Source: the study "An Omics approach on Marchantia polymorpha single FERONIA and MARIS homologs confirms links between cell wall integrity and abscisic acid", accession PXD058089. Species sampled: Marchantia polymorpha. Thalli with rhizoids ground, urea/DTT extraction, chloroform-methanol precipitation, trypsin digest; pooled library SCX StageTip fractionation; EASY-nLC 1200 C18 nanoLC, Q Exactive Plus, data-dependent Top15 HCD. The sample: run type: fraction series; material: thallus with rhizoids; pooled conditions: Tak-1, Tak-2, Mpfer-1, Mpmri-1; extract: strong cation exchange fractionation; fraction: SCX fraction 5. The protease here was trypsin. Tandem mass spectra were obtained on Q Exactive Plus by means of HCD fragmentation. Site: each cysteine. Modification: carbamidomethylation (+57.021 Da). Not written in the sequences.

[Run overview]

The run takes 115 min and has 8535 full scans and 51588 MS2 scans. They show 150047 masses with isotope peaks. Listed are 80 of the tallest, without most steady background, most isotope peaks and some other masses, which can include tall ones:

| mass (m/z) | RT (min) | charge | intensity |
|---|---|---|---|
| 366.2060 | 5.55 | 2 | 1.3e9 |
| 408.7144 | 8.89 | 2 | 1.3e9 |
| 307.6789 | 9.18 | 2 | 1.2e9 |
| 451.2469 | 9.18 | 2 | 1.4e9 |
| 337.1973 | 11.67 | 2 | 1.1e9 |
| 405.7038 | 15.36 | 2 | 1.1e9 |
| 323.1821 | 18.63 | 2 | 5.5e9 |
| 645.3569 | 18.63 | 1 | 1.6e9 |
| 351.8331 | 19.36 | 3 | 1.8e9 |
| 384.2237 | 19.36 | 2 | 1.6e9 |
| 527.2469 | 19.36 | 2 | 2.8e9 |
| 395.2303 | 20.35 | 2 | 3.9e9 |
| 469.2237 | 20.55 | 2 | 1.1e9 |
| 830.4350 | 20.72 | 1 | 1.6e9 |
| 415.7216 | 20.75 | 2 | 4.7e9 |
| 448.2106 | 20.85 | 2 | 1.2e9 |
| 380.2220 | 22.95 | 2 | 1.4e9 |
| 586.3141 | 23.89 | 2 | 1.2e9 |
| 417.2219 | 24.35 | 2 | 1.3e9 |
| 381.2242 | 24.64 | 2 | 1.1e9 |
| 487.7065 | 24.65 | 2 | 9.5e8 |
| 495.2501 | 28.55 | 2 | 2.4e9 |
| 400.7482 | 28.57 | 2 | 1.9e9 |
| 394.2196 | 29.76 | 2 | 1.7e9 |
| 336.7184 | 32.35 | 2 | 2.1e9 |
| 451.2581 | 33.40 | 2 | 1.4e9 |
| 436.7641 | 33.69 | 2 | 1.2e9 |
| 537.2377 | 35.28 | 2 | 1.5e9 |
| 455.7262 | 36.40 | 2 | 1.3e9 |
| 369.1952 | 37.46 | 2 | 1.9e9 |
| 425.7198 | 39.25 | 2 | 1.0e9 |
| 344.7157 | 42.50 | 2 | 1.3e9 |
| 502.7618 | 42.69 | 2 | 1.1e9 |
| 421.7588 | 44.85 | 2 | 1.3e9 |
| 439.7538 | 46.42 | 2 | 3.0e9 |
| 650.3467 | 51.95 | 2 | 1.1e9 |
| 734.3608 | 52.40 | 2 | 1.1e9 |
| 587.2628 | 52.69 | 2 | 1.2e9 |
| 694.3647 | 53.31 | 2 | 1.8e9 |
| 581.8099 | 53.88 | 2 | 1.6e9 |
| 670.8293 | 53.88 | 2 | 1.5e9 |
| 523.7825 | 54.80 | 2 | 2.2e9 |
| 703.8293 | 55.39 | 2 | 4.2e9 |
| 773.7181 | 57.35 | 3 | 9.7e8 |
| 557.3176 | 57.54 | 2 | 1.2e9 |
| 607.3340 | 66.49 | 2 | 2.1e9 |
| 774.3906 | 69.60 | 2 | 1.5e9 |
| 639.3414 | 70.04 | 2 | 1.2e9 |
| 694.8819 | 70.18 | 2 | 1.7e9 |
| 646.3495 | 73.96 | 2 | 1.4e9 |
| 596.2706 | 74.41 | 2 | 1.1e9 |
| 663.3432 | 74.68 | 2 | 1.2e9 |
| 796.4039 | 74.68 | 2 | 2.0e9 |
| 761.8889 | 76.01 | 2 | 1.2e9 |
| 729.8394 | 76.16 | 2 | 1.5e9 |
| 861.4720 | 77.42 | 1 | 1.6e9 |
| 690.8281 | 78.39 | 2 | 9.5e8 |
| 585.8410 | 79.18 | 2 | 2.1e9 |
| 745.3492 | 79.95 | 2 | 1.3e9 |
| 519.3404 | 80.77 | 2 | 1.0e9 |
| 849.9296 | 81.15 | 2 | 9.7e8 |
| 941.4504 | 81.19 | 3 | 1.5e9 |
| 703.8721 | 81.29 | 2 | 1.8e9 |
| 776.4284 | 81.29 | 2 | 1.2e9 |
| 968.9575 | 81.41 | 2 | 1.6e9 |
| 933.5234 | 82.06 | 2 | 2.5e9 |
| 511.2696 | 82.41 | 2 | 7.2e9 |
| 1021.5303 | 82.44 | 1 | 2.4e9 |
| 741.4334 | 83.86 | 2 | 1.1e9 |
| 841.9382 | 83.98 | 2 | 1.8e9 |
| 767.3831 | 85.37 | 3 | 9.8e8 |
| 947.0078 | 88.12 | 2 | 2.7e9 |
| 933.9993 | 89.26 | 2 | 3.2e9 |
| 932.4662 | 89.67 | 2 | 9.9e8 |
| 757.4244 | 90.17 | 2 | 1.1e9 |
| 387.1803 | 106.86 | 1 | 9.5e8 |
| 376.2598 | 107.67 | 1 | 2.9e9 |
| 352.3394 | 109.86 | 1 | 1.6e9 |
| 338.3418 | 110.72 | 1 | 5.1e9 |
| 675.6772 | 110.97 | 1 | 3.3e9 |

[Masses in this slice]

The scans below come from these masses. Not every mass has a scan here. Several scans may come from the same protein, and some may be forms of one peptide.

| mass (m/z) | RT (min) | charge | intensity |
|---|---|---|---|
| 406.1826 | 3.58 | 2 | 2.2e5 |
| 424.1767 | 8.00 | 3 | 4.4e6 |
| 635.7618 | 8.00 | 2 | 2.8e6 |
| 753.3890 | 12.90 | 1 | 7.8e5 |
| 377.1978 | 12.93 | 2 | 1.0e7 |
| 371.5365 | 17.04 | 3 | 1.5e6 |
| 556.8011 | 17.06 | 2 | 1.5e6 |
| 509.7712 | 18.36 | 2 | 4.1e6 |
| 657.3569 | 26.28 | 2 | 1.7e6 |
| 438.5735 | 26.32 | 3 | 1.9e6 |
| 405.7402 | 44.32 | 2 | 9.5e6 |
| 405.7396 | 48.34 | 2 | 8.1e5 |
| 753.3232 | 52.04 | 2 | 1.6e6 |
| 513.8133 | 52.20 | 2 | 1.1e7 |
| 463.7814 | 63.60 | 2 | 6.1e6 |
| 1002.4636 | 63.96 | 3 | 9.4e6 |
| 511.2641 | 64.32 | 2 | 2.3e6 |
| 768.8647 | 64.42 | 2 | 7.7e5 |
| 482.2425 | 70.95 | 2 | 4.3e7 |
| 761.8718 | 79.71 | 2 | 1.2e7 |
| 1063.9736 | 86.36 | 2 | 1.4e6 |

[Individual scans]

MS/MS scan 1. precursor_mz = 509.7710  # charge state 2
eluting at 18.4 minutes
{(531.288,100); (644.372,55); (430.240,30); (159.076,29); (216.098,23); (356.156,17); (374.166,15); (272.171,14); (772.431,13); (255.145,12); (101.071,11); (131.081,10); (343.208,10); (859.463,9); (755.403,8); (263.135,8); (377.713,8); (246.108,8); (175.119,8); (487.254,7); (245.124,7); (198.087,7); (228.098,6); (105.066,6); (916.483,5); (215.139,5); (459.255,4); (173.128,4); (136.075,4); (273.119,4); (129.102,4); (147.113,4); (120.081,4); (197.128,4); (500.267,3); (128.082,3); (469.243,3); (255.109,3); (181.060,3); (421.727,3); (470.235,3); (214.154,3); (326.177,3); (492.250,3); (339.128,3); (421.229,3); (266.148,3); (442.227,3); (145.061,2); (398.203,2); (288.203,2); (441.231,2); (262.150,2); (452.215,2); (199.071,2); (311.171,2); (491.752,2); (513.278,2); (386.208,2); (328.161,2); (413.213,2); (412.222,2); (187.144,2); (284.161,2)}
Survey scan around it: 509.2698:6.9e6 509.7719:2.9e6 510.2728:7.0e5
Identified fragments:
y1 +R 175.119
y2 +P 272.171
y3 +A 343.208
y4 +S 430.240
y5 +T 531.288
y5++ 266.148
y6 +I 644.372
y7 +Q 772.431
y8 +S 859.463
y9 +G 916.483
b2 +TG 159.076
b3 +S 246.108
b4 +Q 374.166
b5 +I 487.254
y2-NH3 255.145
y4-NH3 413.213
y5-H2O 513.278
y7-NH3 755.403
y7-H2O++ 377.713
y8-H2O++ 421.229
b3-H2O 228.098
b4-H2O 356.156
b5-H2O 469.243
a2 131.081
a5 459.255
p-H2O++ 500.267
int GS 145.061
int IT-CO 187.144
int IT-H2O 197.128
int SQ-H2O 198.087
int IT 215.139
int SQ 216.098
int GSQ-H2O 255.109
int GSQ 273.119
imm. Q 101.071
y8-H2O++ M+1 421.727
Ranked matches:
- TGSQITSAPR isolated at M+1 (99%)

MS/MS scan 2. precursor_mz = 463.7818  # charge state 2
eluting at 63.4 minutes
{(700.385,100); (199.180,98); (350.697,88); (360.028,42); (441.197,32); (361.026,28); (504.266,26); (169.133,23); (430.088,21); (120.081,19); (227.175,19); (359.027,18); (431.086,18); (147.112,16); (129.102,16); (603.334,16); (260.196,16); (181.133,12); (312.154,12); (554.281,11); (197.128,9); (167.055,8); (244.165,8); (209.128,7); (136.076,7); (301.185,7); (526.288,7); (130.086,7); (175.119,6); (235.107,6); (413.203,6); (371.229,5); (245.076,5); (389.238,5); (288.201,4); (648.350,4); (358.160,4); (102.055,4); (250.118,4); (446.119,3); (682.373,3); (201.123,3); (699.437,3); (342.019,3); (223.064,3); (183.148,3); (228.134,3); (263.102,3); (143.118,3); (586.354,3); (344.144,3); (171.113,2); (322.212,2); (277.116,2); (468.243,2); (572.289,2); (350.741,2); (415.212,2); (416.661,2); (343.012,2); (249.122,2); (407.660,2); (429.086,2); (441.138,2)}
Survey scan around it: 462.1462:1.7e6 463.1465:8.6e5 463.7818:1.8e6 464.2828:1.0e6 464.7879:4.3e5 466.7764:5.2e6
Identified fragments:
y1 +K 147.112
y2 +L 260.196
y3 +E 389.238
y4 +D 504.266
y5 +V 603.334
y6 +P 700.385
y6++ 350.697
b2 +LI 227.175
y1-H2O 129.102
y1-NH3 130.086
y3-H2O 371.229
y6-H2O 682.373
a2 199.180
int PV-CO 169.133
int PV 197.128
int DE 245.076
int PVD 312.154
int VDE 344.144
int DEL 358.160
int PVDE 441.197
int PVDEL 554.281
imm. E 102.055
Ranked matches:
- LIPVDELK (98%)

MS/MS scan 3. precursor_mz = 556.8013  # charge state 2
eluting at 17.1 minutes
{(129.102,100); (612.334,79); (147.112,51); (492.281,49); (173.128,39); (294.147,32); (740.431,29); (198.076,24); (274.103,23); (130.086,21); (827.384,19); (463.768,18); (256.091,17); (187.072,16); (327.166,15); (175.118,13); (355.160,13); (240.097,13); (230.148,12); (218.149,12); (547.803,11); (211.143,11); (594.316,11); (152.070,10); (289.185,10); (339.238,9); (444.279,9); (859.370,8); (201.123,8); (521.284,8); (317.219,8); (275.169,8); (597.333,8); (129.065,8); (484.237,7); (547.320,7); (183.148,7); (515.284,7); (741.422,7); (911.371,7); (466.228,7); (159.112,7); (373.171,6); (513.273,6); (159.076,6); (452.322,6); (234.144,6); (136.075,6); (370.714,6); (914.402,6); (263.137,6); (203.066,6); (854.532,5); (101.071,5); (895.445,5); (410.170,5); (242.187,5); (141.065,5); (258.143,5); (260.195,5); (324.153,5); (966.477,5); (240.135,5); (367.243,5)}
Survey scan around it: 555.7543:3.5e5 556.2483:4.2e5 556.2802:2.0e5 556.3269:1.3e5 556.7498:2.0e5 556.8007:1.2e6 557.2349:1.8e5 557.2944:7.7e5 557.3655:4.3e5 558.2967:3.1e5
Identified fragments:
y1 +K 147.112
y2 +A 218.149
y3 +A 289.185
y5 +PE 515.284
y5++ 258.143
y6 +P 612.334
y7 +K 740.431
y7++ 370.714
y9++ +SV 463.768
y10++ +D 521.284
b2 +AD 187.072
b3 +S 274.103
b4 +V 373.171
b9 895.445
b10 +A 966.477
y1-H2O 129.102
y1-NH3 130.086
y2-NH3 201.123
y6-H2O 594.316
b3-H2O 256.091
b4-H2O 355.160
b5-NH3 484.237
a2 159.076
p-H2O++ 547.803
int DS 203.066
int PPE 324.153
int PPEAA 466.228
Ranked matches:
- ADSVKPPEAAK (99%)

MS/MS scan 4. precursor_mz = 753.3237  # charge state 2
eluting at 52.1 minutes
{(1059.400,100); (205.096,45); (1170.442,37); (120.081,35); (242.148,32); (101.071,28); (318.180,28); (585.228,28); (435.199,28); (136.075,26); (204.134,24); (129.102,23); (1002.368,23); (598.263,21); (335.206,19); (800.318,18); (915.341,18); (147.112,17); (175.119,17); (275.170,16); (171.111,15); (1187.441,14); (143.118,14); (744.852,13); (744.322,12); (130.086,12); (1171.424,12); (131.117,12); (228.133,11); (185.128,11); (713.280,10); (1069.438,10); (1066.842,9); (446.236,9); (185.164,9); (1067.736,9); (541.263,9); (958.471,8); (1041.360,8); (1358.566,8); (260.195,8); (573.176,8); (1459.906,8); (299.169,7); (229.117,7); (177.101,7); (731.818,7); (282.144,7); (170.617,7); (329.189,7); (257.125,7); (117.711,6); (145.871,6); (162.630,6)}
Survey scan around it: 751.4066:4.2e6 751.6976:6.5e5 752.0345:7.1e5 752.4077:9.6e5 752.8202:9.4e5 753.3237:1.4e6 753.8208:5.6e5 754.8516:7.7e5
Identified fragments:
y1 +K 147.112
y2 +G 204.134
y3 +A 275.170
y4 +C 435.199
y5 +Y 598.263
y6 +D 713.280
y7 +S 800.318
y8 +D 915.341
y9 +S 1002.368
y10 +G 1059.400
b2 +FG 205.096
b3 +L 318.180
b4 +Q 446.236
y1-H2O 129.102
y1-NH3 130.086
y11-NH3 1170.442
y11-H2O++ 585.228
a2 177.101
int GL-CO 143.118
int GL 171.111
int LQ 242.148
int GLQ 299.169
imm. Q 101.071
imm. F 120.081
imm. Y 136.075
Ranked matches:
- FGLQGSDSDYCAGK isolated at M+1 (99%)

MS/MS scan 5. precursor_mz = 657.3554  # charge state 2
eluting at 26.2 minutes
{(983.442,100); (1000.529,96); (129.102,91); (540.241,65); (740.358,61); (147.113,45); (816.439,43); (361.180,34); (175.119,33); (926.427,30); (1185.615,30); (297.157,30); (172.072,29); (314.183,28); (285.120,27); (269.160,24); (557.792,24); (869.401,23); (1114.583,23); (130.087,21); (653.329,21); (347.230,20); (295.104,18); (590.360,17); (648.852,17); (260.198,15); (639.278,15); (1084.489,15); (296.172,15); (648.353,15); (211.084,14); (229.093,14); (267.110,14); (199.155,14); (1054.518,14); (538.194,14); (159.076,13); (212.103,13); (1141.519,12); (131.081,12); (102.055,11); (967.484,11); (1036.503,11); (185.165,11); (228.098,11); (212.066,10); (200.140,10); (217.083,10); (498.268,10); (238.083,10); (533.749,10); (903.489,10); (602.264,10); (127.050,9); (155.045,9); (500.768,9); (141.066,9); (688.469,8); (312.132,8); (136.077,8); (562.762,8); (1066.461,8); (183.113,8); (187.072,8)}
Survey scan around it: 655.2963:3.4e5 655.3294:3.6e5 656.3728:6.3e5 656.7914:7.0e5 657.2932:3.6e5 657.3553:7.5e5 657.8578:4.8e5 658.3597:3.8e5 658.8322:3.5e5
Identified fragments:
y1 +K 147.113
y2 +L 260.198
y3 +S 347.230
y6 +TAA 590.360
y8 +PE 816.439
y9 +S 903.489
y10 +P 1000.529
y10++ 500.768
y11 +N 1114.583
y11++ 557.792
y12 +A 1185.615
b2 +KA 200.140
b3 +N 314.183
b5 +PS 498.268
b10 967.484
b11 +S 1054.518
y1-H2O 129.102
y1-NH3 130.087
b2-NH3 183.113
b3-H2O 296.172
b3-NH3 297.157
b11-H2O 1036.503
p-H2O++ 648.353
p-NH3++ 648.852
imm. E 102.055
Ranked matches:
- KANPSPETAASLK (99%)

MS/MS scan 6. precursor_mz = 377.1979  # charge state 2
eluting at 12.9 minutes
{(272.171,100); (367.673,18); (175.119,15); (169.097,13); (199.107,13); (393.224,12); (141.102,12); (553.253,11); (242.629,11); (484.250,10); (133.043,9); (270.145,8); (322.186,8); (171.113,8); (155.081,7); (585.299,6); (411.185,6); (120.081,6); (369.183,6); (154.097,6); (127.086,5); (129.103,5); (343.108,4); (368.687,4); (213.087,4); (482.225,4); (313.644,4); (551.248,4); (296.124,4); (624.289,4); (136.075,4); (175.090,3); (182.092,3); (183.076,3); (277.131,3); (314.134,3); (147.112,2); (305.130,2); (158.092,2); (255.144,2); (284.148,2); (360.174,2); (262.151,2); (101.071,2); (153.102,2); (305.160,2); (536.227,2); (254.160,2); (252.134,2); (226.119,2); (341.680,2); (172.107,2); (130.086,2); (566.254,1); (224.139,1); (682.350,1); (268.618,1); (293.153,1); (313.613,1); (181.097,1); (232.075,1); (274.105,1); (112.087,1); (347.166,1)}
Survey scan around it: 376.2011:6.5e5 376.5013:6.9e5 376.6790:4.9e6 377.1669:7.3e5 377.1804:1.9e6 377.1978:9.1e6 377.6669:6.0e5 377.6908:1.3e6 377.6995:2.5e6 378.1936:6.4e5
Identified fragments:
y1 +R 175.119
y2 +P 272.171
y4 +PD 484.250
y4++ 242.629
y5 +T 585.299
y5++ 293.153
y6 +P 682.350
y6++ 341.680
b2 +AP 169.097
b3 +T 270.145
b5 +PD 482.225
y1-NH3 158.092
y2-H2O 254.160
y2-NH3 255.144
y3-H2O 369.183
y5-H2O++ 284.148
b3-H2O 252.134
a2 141.102
p-NH3++ 368.687
int PT-CO 171.113
int PT-H2O 181.097
int PT 199.107
int PD 213.087
int TPD-H2O 296.124
int TPD 314.134
int PTPD 411.185
imm. R-NH3 112.087
Ranked matches:
- APTPDPR (95%)

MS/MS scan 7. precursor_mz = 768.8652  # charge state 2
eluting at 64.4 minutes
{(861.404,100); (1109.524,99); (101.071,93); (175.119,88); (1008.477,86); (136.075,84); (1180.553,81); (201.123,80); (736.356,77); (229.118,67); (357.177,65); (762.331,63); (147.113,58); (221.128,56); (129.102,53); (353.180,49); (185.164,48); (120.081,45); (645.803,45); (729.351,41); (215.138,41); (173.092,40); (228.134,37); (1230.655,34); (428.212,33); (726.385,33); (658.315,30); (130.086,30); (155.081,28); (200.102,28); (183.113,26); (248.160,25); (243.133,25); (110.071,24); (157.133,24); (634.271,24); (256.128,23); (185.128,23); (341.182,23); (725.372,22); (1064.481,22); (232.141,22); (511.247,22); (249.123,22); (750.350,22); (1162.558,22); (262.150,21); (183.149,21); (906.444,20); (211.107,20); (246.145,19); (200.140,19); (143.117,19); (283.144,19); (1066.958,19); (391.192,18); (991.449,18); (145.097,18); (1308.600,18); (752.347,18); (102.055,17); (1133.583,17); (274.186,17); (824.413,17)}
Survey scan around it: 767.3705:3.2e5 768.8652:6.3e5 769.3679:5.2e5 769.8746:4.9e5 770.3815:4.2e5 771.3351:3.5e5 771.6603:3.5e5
Identified fragments:
y1 +R 175.119
y2 +S 262.150
y3 +E 391.192
y5 +NE 634.271
y6 +Q 762.331
y7 +V 861.404
y8 +F 1008.477
y9 +T 1109.524
y10 +A 1180.553
y11 +Q 1308.600
b2 +DL 229.118
b3 +Q 357.177
b4 +A 428.212
y8-NH3 991.449
y10-H2O 1162.558
y11-H2O++ 645.803
b2-H2O 211.107
b5-H2O 511.247
b6-H2O 658.315
a2 201.123
int AT-CO 145.097
int AT-H2O 155.081
int AT 173.092
int QA 200.102
int VQ-CO 200.140
int TF-CO 221.128
int VQ 228.134
int TF 249.123
imm. Q 101.071
imm. E 102.055
imm. F 120.081
Ranked matches:
- DLQATFVQNEESR (99%)

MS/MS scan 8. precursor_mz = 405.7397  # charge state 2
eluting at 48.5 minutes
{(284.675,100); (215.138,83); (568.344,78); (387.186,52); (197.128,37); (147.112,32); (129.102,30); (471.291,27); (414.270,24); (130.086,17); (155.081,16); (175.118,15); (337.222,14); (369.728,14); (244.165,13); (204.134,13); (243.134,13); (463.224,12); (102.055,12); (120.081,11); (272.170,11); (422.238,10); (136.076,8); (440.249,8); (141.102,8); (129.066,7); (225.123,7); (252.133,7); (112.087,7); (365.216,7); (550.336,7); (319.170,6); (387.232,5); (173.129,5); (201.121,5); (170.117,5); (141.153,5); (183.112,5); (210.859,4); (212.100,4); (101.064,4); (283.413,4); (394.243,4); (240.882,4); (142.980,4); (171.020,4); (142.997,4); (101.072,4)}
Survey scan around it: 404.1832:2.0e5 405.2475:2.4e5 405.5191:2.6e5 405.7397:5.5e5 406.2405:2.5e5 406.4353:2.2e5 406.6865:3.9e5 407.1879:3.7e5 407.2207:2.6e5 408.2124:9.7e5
Identified fragments:
y1 +K 147.112
y2 +G 204.134
y4 +PL 414.270
y5 +G 471.291
y6 +P 568.344
y6++ 284.675
b2 +EI 243.134
y1-H2O 129.102
y1-NH3 130.086
b2-H2O 225.123
a1 102.055
a2 215.138
int PG 155.081
int PGP 252.133
int IPGP 365.216
int PGPLG 422.238
Ranked matches:
- EIPGPLGK (65%)
- ELPGPLGK (30%)

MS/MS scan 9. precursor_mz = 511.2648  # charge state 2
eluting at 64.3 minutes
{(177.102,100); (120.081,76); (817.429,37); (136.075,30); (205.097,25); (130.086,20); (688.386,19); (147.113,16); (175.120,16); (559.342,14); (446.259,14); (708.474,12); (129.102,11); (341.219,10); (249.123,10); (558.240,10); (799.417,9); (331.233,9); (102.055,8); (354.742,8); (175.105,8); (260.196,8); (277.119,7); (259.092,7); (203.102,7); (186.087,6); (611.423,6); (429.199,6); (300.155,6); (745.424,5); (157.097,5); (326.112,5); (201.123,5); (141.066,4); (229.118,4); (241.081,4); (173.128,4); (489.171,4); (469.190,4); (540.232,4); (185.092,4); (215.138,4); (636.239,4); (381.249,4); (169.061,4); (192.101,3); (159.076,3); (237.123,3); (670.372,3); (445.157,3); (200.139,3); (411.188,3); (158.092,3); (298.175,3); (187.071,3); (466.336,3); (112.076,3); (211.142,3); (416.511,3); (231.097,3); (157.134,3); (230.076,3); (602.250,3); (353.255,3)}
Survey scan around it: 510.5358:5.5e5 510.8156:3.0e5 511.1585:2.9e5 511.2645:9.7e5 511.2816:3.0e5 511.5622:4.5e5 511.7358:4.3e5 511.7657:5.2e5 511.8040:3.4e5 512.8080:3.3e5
Identified fragments:
y1 +K 147.113
y2 +I 260.196
y3 +A 331.233
y4 +D 446.259
y5 +I 559.342
y6 +E 688.386
y7 +E 817.429
b2 +GF 205.097
y1-H2O 129.102
y1-NH3 130.086
y6-H2O 670.372
y7-H2O 799.417
a2 177.102
int DA-CO 159.076
int DA 187.071
int ID-CO 201.123
int ID 229.118
int EE-CO 231.097
int EE-H2O 241.081
int FE-CO 249.123
int EE 259.092
int FE 277.119
int IDA 300.155
int EIDA 429.199
imm. E 102.055
imm. F 120.081
Ranked matches:
- GFEEIDAIK (99%)

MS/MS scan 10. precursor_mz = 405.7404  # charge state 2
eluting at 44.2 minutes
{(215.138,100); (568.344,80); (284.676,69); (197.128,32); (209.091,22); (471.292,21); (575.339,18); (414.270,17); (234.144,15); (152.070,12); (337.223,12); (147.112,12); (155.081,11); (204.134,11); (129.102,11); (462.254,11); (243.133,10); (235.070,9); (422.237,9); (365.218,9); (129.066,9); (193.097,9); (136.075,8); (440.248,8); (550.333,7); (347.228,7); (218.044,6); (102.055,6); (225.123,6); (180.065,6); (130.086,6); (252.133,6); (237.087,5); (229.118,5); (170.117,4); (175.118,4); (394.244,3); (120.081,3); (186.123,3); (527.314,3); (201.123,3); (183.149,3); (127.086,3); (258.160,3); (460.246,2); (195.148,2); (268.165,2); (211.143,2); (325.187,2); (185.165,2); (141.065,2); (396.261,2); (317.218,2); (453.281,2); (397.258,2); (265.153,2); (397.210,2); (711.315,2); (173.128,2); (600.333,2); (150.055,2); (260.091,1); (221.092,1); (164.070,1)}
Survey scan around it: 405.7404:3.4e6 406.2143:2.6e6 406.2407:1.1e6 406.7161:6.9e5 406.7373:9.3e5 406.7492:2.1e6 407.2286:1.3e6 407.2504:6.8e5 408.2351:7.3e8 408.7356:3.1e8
Identified fragments:
y1 +K 147.112
y2 +G 204.134
y3 +L 317.218
y4 +P 414.270
y5 +G 471.292
y6 +P 568.344
y6++ 284.676
b2 +EI 243.133
b4 +PG 397.210
y1-H2O 129.102
y1-NH3 130.086
y2-H2O 186.123
y4-H2O 396.261
b2-H2O 225.123
a1 102.055
a2 215.138
int PG-CO 127.086
int PG 155.081
int IP-CO 183.149
int IP 211.143
int PGP 252.133
int IPG 268.165
int GPLG 325.187
int IPGP 365.218
int PGPLG 422.237
Ranked matches:
- EIPGPLGK (65%)
- ELPGPLGK (35%)

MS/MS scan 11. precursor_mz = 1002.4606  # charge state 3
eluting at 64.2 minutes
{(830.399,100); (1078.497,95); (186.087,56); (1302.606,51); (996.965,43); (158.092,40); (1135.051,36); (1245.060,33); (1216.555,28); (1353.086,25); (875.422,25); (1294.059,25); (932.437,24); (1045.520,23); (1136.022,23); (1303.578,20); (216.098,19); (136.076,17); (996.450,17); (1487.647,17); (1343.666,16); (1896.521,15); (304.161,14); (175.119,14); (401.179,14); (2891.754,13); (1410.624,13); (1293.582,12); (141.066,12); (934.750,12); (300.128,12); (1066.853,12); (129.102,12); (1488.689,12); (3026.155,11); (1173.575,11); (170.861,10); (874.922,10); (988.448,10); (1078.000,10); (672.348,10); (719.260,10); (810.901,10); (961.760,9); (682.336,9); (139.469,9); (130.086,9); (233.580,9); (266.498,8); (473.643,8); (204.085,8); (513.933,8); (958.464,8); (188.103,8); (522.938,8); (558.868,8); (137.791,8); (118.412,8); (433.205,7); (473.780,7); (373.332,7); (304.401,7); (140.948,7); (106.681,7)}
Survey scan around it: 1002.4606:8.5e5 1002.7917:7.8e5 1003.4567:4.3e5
Identified fragments: nothing assigned
Ranked matches: no reliable match

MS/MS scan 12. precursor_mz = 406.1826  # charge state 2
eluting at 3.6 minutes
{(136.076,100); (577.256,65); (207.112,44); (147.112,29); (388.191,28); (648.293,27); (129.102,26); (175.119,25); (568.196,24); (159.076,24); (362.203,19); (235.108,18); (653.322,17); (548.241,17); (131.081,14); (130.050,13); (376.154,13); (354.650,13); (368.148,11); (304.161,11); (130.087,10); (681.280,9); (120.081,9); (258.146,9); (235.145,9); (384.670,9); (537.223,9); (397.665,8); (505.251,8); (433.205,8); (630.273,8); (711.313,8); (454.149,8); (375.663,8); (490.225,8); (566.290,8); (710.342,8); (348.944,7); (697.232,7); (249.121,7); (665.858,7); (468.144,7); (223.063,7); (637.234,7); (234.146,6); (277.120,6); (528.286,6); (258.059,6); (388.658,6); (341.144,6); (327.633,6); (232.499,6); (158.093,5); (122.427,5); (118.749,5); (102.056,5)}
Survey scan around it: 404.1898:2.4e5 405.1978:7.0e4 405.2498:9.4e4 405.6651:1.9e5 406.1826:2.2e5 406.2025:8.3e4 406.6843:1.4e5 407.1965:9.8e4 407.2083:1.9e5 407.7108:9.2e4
Identified fragments:
y1 +R 175.119
y2 +E 304.161
y3 +E 433.205
y4 +G 490.225
y5 +S 577.256
y6 +A 648.293
b2 +YA 235.108
y1-NH3 158.093
a2 207.112
p-NH3++ 397.665
int AS-CO 131.081
int AS 159.076
imm. E 102.056
imm. Y 136.076
Ranked matches:
- YASGEER (99%)

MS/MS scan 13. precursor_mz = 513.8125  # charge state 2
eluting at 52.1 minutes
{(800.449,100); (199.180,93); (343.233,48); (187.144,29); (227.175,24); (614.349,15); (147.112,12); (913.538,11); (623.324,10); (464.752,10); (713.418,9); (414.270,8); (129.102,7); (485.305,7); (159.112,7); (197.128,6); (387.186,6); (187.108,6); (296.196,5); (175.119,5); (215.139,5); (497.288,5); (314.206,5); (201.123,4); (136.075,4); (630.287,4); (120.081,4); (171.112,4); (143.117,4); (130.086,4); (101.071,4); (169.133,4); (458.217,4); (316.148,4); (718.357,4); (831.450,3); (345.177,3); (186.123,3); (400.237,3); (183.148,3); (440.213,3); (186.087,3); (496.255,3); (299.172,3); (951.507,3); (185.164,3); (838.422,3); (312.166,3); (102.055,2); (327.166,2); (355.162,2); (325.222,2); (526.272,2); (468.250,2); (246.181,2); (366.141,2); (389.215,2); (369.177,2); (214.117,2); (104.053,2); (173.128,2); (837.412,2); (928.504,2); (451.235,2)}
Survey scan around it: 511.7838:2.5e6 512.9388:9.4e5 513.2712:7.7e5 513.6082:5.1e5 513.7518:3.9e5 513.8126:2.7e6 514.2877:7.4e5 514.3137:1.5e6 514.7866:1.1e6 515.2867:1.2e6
Identified fragments:
y1 +K 147.112
y2 +V 246.181
y3 +P 343.233
y4 +A 414.270
y5 +A 485.305
y6 +E 614.349
y7 +V 713.418
y8 +S 800.449
y9 +I 913.538
b2 +II 227.175
b3 +S 314.206
y1-H2O 129.102
y1-NH3 130.086
y3-H2O 325.222
b3-H2O 296.196
a2 199.180
int SV-CO 159.112
int PV-CO 169.133
int IS-CO 173.128
int SV 187.108
int PV 197.128
int IS 201.123
int SVE 316.148
int EAAP 369.177
int SVEA 387.186
imm. E 102.055
Ranked matches:
- IISVEAAPVK (99%)

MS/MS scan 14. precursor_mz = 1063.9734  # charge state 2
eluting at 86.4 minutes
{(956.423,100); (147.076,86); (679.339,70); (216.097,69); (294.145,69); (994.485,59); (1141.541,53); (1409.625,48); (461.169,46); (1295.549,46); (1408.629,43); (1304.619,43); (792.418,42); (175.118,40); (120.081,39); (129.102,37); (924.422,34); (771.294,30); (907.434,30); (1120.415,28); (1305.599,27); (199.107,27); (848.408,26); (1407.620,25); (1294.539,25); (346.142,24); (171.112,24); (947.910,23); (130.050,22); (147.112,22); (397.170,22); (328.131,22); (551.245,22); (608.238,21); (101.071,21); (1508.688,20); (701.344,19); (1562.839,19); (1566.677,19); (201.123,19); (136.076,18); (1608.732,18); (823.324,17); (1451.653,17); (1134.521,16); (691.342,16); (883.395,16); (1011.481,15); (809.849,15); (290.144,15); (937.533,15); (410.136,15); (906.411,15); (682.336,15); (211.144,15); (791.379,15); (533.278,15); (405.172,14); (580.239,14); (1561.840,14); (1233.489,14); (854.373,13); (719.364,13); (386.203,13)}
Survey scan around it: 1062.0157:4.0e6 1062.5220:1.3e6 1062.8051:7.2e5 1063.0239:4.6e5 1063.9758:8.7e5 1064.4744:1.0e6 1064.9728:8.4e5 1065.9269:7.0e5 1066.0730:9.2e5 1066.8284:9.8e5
Identified fragments:
y1 +Q 147.076
y2 +F 294.145
y4 +QE 551.245
y5 +K 679.339
y6 +I 792.418
y7 +D 907.434
y8 +S 994.485
y9 +F 1141.541
y10 +Y 1304.619
y15++ 956.423
b2 +TN 216.097
b7 823.324
y1-NH3 130.050
y3-H2O 405.172
y15-CH4SO++ 924.422
y15-NH3++ 947.910
b4-NH3 397.170
int PT-CO 171.112
int PT 199.107
int PTM[Oxidation]-H2O 328.131
int PTM[Oxidation] 346.142
int KQE 386.203
int M[Oxidation]DF 410.136
int PTM[Oxidation]D 461.169
int PTM[Oxidation]DF 608.238
int PTM[Oxidation]DFY 771.294
imm. Q 101.071
imm. F 120.081
imm. Y 136.076
Ranked matches:
- TNPTM[Oxidation]DFYFSDIKQEFQ (99%)

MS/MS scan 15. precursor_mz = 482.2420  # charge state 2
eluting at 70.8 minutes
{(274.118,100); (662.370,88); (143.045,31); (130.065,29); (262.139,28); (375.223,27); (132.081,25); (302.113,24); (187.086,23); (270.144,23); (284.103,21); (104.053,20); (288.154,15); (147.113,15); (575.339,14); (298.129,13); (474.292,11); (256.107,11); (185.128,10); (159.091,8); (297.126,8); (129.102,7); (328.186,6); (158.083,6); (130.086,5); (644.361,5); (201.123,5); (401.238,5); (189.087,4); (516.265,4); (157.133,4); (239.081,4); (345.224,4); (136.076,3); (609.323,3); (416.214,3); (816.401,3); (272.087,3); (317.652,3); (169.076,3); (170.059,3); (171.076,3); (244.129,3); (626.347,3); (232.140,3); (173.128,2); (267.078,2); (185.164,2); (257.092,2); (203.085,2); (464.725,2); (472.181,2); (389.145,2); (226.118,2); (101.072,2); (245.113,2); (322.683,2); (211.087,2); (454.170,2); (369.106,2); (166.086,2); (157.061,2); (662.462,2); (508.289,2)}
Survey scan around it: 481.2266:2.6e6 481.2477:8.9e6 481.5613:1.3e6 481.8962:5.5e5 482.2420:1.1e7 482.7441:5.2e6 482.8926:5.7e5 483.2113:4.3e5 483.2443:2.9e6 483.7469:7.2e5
Identified fragments:
y1 +K 147.113
y2 +D 262.139
y3 +L 375.223
y4 +V 474.292
y5 +T 575.339
y6 +S 662.370
b2 +DW 302.113
b3 +S 389.145
y1-H2O 129.102
y1-NH3 130.086
y2-H2O 244.129
y2-NH3 245.113
y6-H2O 644.361
y6-H2O++ 322.683
y7-NH3++ 416.214
b2-H2O 284.103
b4-H2O 472.181
a2 274.118
int ST-H2O 171.076
int TV-CO 173.128
int ST 189.087
int TV 201.123
int STV-H2O 270.144
int STV 288.154
int VLD 328.186
int STVL 401.238
imm. W 159.091
Ranked matches:
- DWSTVLDK (99%)

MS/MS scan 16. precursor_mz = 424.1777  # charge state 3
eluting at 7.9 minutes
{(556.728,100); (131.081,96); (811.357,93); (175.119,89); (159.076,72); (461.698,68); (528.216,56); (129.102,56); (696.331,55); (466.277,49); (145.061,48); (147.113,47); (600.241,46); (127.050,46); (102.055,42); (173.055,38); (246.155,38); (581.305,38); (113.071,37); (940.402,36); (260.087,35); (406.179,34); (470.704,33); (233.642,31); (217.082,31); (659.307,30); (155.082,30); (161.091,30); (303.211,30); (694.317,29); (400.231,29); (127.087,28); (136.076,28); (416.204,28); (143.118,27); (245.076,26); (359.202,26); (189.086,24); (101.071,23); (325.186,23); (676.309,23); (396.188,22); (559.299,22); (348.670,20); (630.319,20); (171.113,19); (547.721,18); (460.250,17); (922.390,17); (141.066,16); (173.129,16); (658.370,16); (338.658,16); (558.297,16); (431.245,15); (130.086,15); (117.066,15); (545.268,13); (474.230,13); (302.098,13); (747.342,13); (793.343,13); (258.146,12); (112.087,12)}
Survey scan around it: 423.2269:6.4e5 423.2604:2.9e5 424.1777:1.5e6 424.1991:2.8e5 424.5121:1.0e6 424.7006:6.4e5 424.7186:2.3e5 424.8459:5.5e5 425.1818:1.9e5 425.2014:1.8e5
Identified fragments:
y1 +R 175.119
y2 +K 303.211
y3 +Y 466.277
y3++ 233.642
y4 +D 581.305
y5 +D 696.331
y5++ 348.670
y6 +D 811.357
y6++ 406.179
y7 +E 940.402
y7++ 470.704
y8++ +D 528.216
y9++ +G 556.728
y10++ +S 600.241
b2 +AS 159.076
y6-H2O 793.343
y7-H2O 922.390
y7-H2O++ 461.698
y9-H2O++ 547.721
b2-H2O 141.066
a2 131.081
int SG-CO 117.066
int SG-H2O 127.050
int SG 145.061
int GD 173.055
int DE-CO 217.082
int DE 245.076
int SGD 260.087
int GDE 302.098
imm. E 102.055
imm. R-NH3 112.087
imm. Y 136.076
Ranked matches:
- ASGDEDDDYKR (99%)

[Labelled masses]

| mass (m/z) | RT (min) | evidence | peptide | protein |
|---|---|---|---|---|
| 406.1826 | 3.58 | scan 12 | YASGEER | 4Fe-4S ferredoxin-type domain-containing protein (A0A176VQ89) |
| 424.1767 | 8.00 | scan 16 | ASGDEDDDYKR | RRM domain-containing protein (A0A176WEH1) |
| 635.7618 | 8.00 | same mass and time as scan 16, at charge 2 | ASGDEDDDYKR | RRM domain-containing protein (A0A176WEH1) |
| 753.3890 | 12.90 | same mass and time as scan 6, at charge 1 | APTPDPR | 4Fe-4S ferredoxin-type domain-containing protein (A0A176VQ89) |
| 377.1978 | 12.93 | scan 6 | APTPDPR | 4Fe-4S ferredoxin-type domain-containing protein (A0A176VQ89) |
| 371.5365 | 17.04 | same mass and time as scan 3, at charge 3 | ADSVKPPEAAK | a variant or close relative of C-terminal of Roc (COR) domain-containing protein (A0AAF6B275) |
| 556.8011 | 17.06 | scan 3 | ADSVKPPEAAK | a variant or close relative of C-terminal of Roc (COR) domain-containing protein (A0AAF6B275) |
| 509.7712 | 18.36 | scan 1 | TGSQITSAPR isolated at M+1 | RRM domain-containing protein (A0A176WEH1) |
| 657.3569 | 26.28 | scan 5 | KANPSPETAASLK | 26S proteasome regulatory subunit RPN7 (A0A176WFP0) |
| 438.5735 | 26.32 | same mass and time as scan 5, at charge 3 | KANPSPETAASLK | 26S proteasome regulatory subunit RPN7 (A0A176WFP0) |
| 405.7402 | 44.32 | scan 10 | EIPGPLGK (I or L uncertain) | Tyrosinase copper-binding domain-containing protein (A0AAF6BTN5) |
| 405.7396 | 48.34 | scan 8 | EIPGPLGK (I or L uncertain) | Tyrosinase copper-binding domain-containing protein (A0AAF6BTN5) |
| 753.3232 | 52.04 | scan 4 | FGLQGSDSDYCAGK isolated at M+1 | C-terminal of Roc (COR) domain-containing protein (A0AAF6B275) |
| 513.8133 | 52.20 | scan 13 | IISVEAAPVK | RRM domain-containing protein (A0A176WEH1) |
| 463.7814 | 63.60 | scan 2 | LIPVDELK | C-terminal of Roc (COR) domain-containing protein (A0AAF6B275) |
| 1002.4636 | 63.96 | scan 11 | unknown | - |
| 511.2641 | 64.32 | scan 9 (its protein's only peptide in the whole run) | GFEEIDAIK | Peroxidase (A0AAF6BTB8) (rests on one peptide) |
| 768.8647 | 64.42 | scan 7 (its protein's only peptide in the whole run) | DLQATFVQNEESR | Uncharacterized protein (A0A176VIP9) (rests on one peptide) |
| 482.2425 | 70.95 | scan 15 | DWSTVLDK | 4Fe-4S ferredoxin-type domain-containing protein (A0A176VQ89) |
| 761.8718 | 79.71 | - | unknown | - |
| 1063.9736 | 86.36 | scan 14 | TNPTM[Oxidation]DFYFSDIKQEFQ | Tyrosinase copper-binding domain-containing protein (A0AAF6BTN5) |

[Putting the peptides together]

- Scans 1, 13 and 16: 3 peptides of RRM domain-containing protein (AXG93_2265s1100, A0A176WEH1). These scans cover residues 93-123 of its 523 residues.
- Scans 2, 3 and 4: 3 peptides of C-terminal of Roc (COR) domain-containing protein (Mp_3g18460, A0AAF6B275) or of its close relatives.
- Scans 6, 12 and 15: 3 peptides of 4Fe-4S ferredoxin-type domain-containing protein (AXG93_496s1130, A0A176VQ89). These scans cover residues 46-52, 56-63 and 113-119 of its 219 residues.
- Scans 8, 10 and 14: 2 peptides of Tyrosinase copper-binding domain-containing protein (Mp_6g19040, A0AAF6BTN5). These scans cover residues 156-163 and 604-620 of its 620 residues.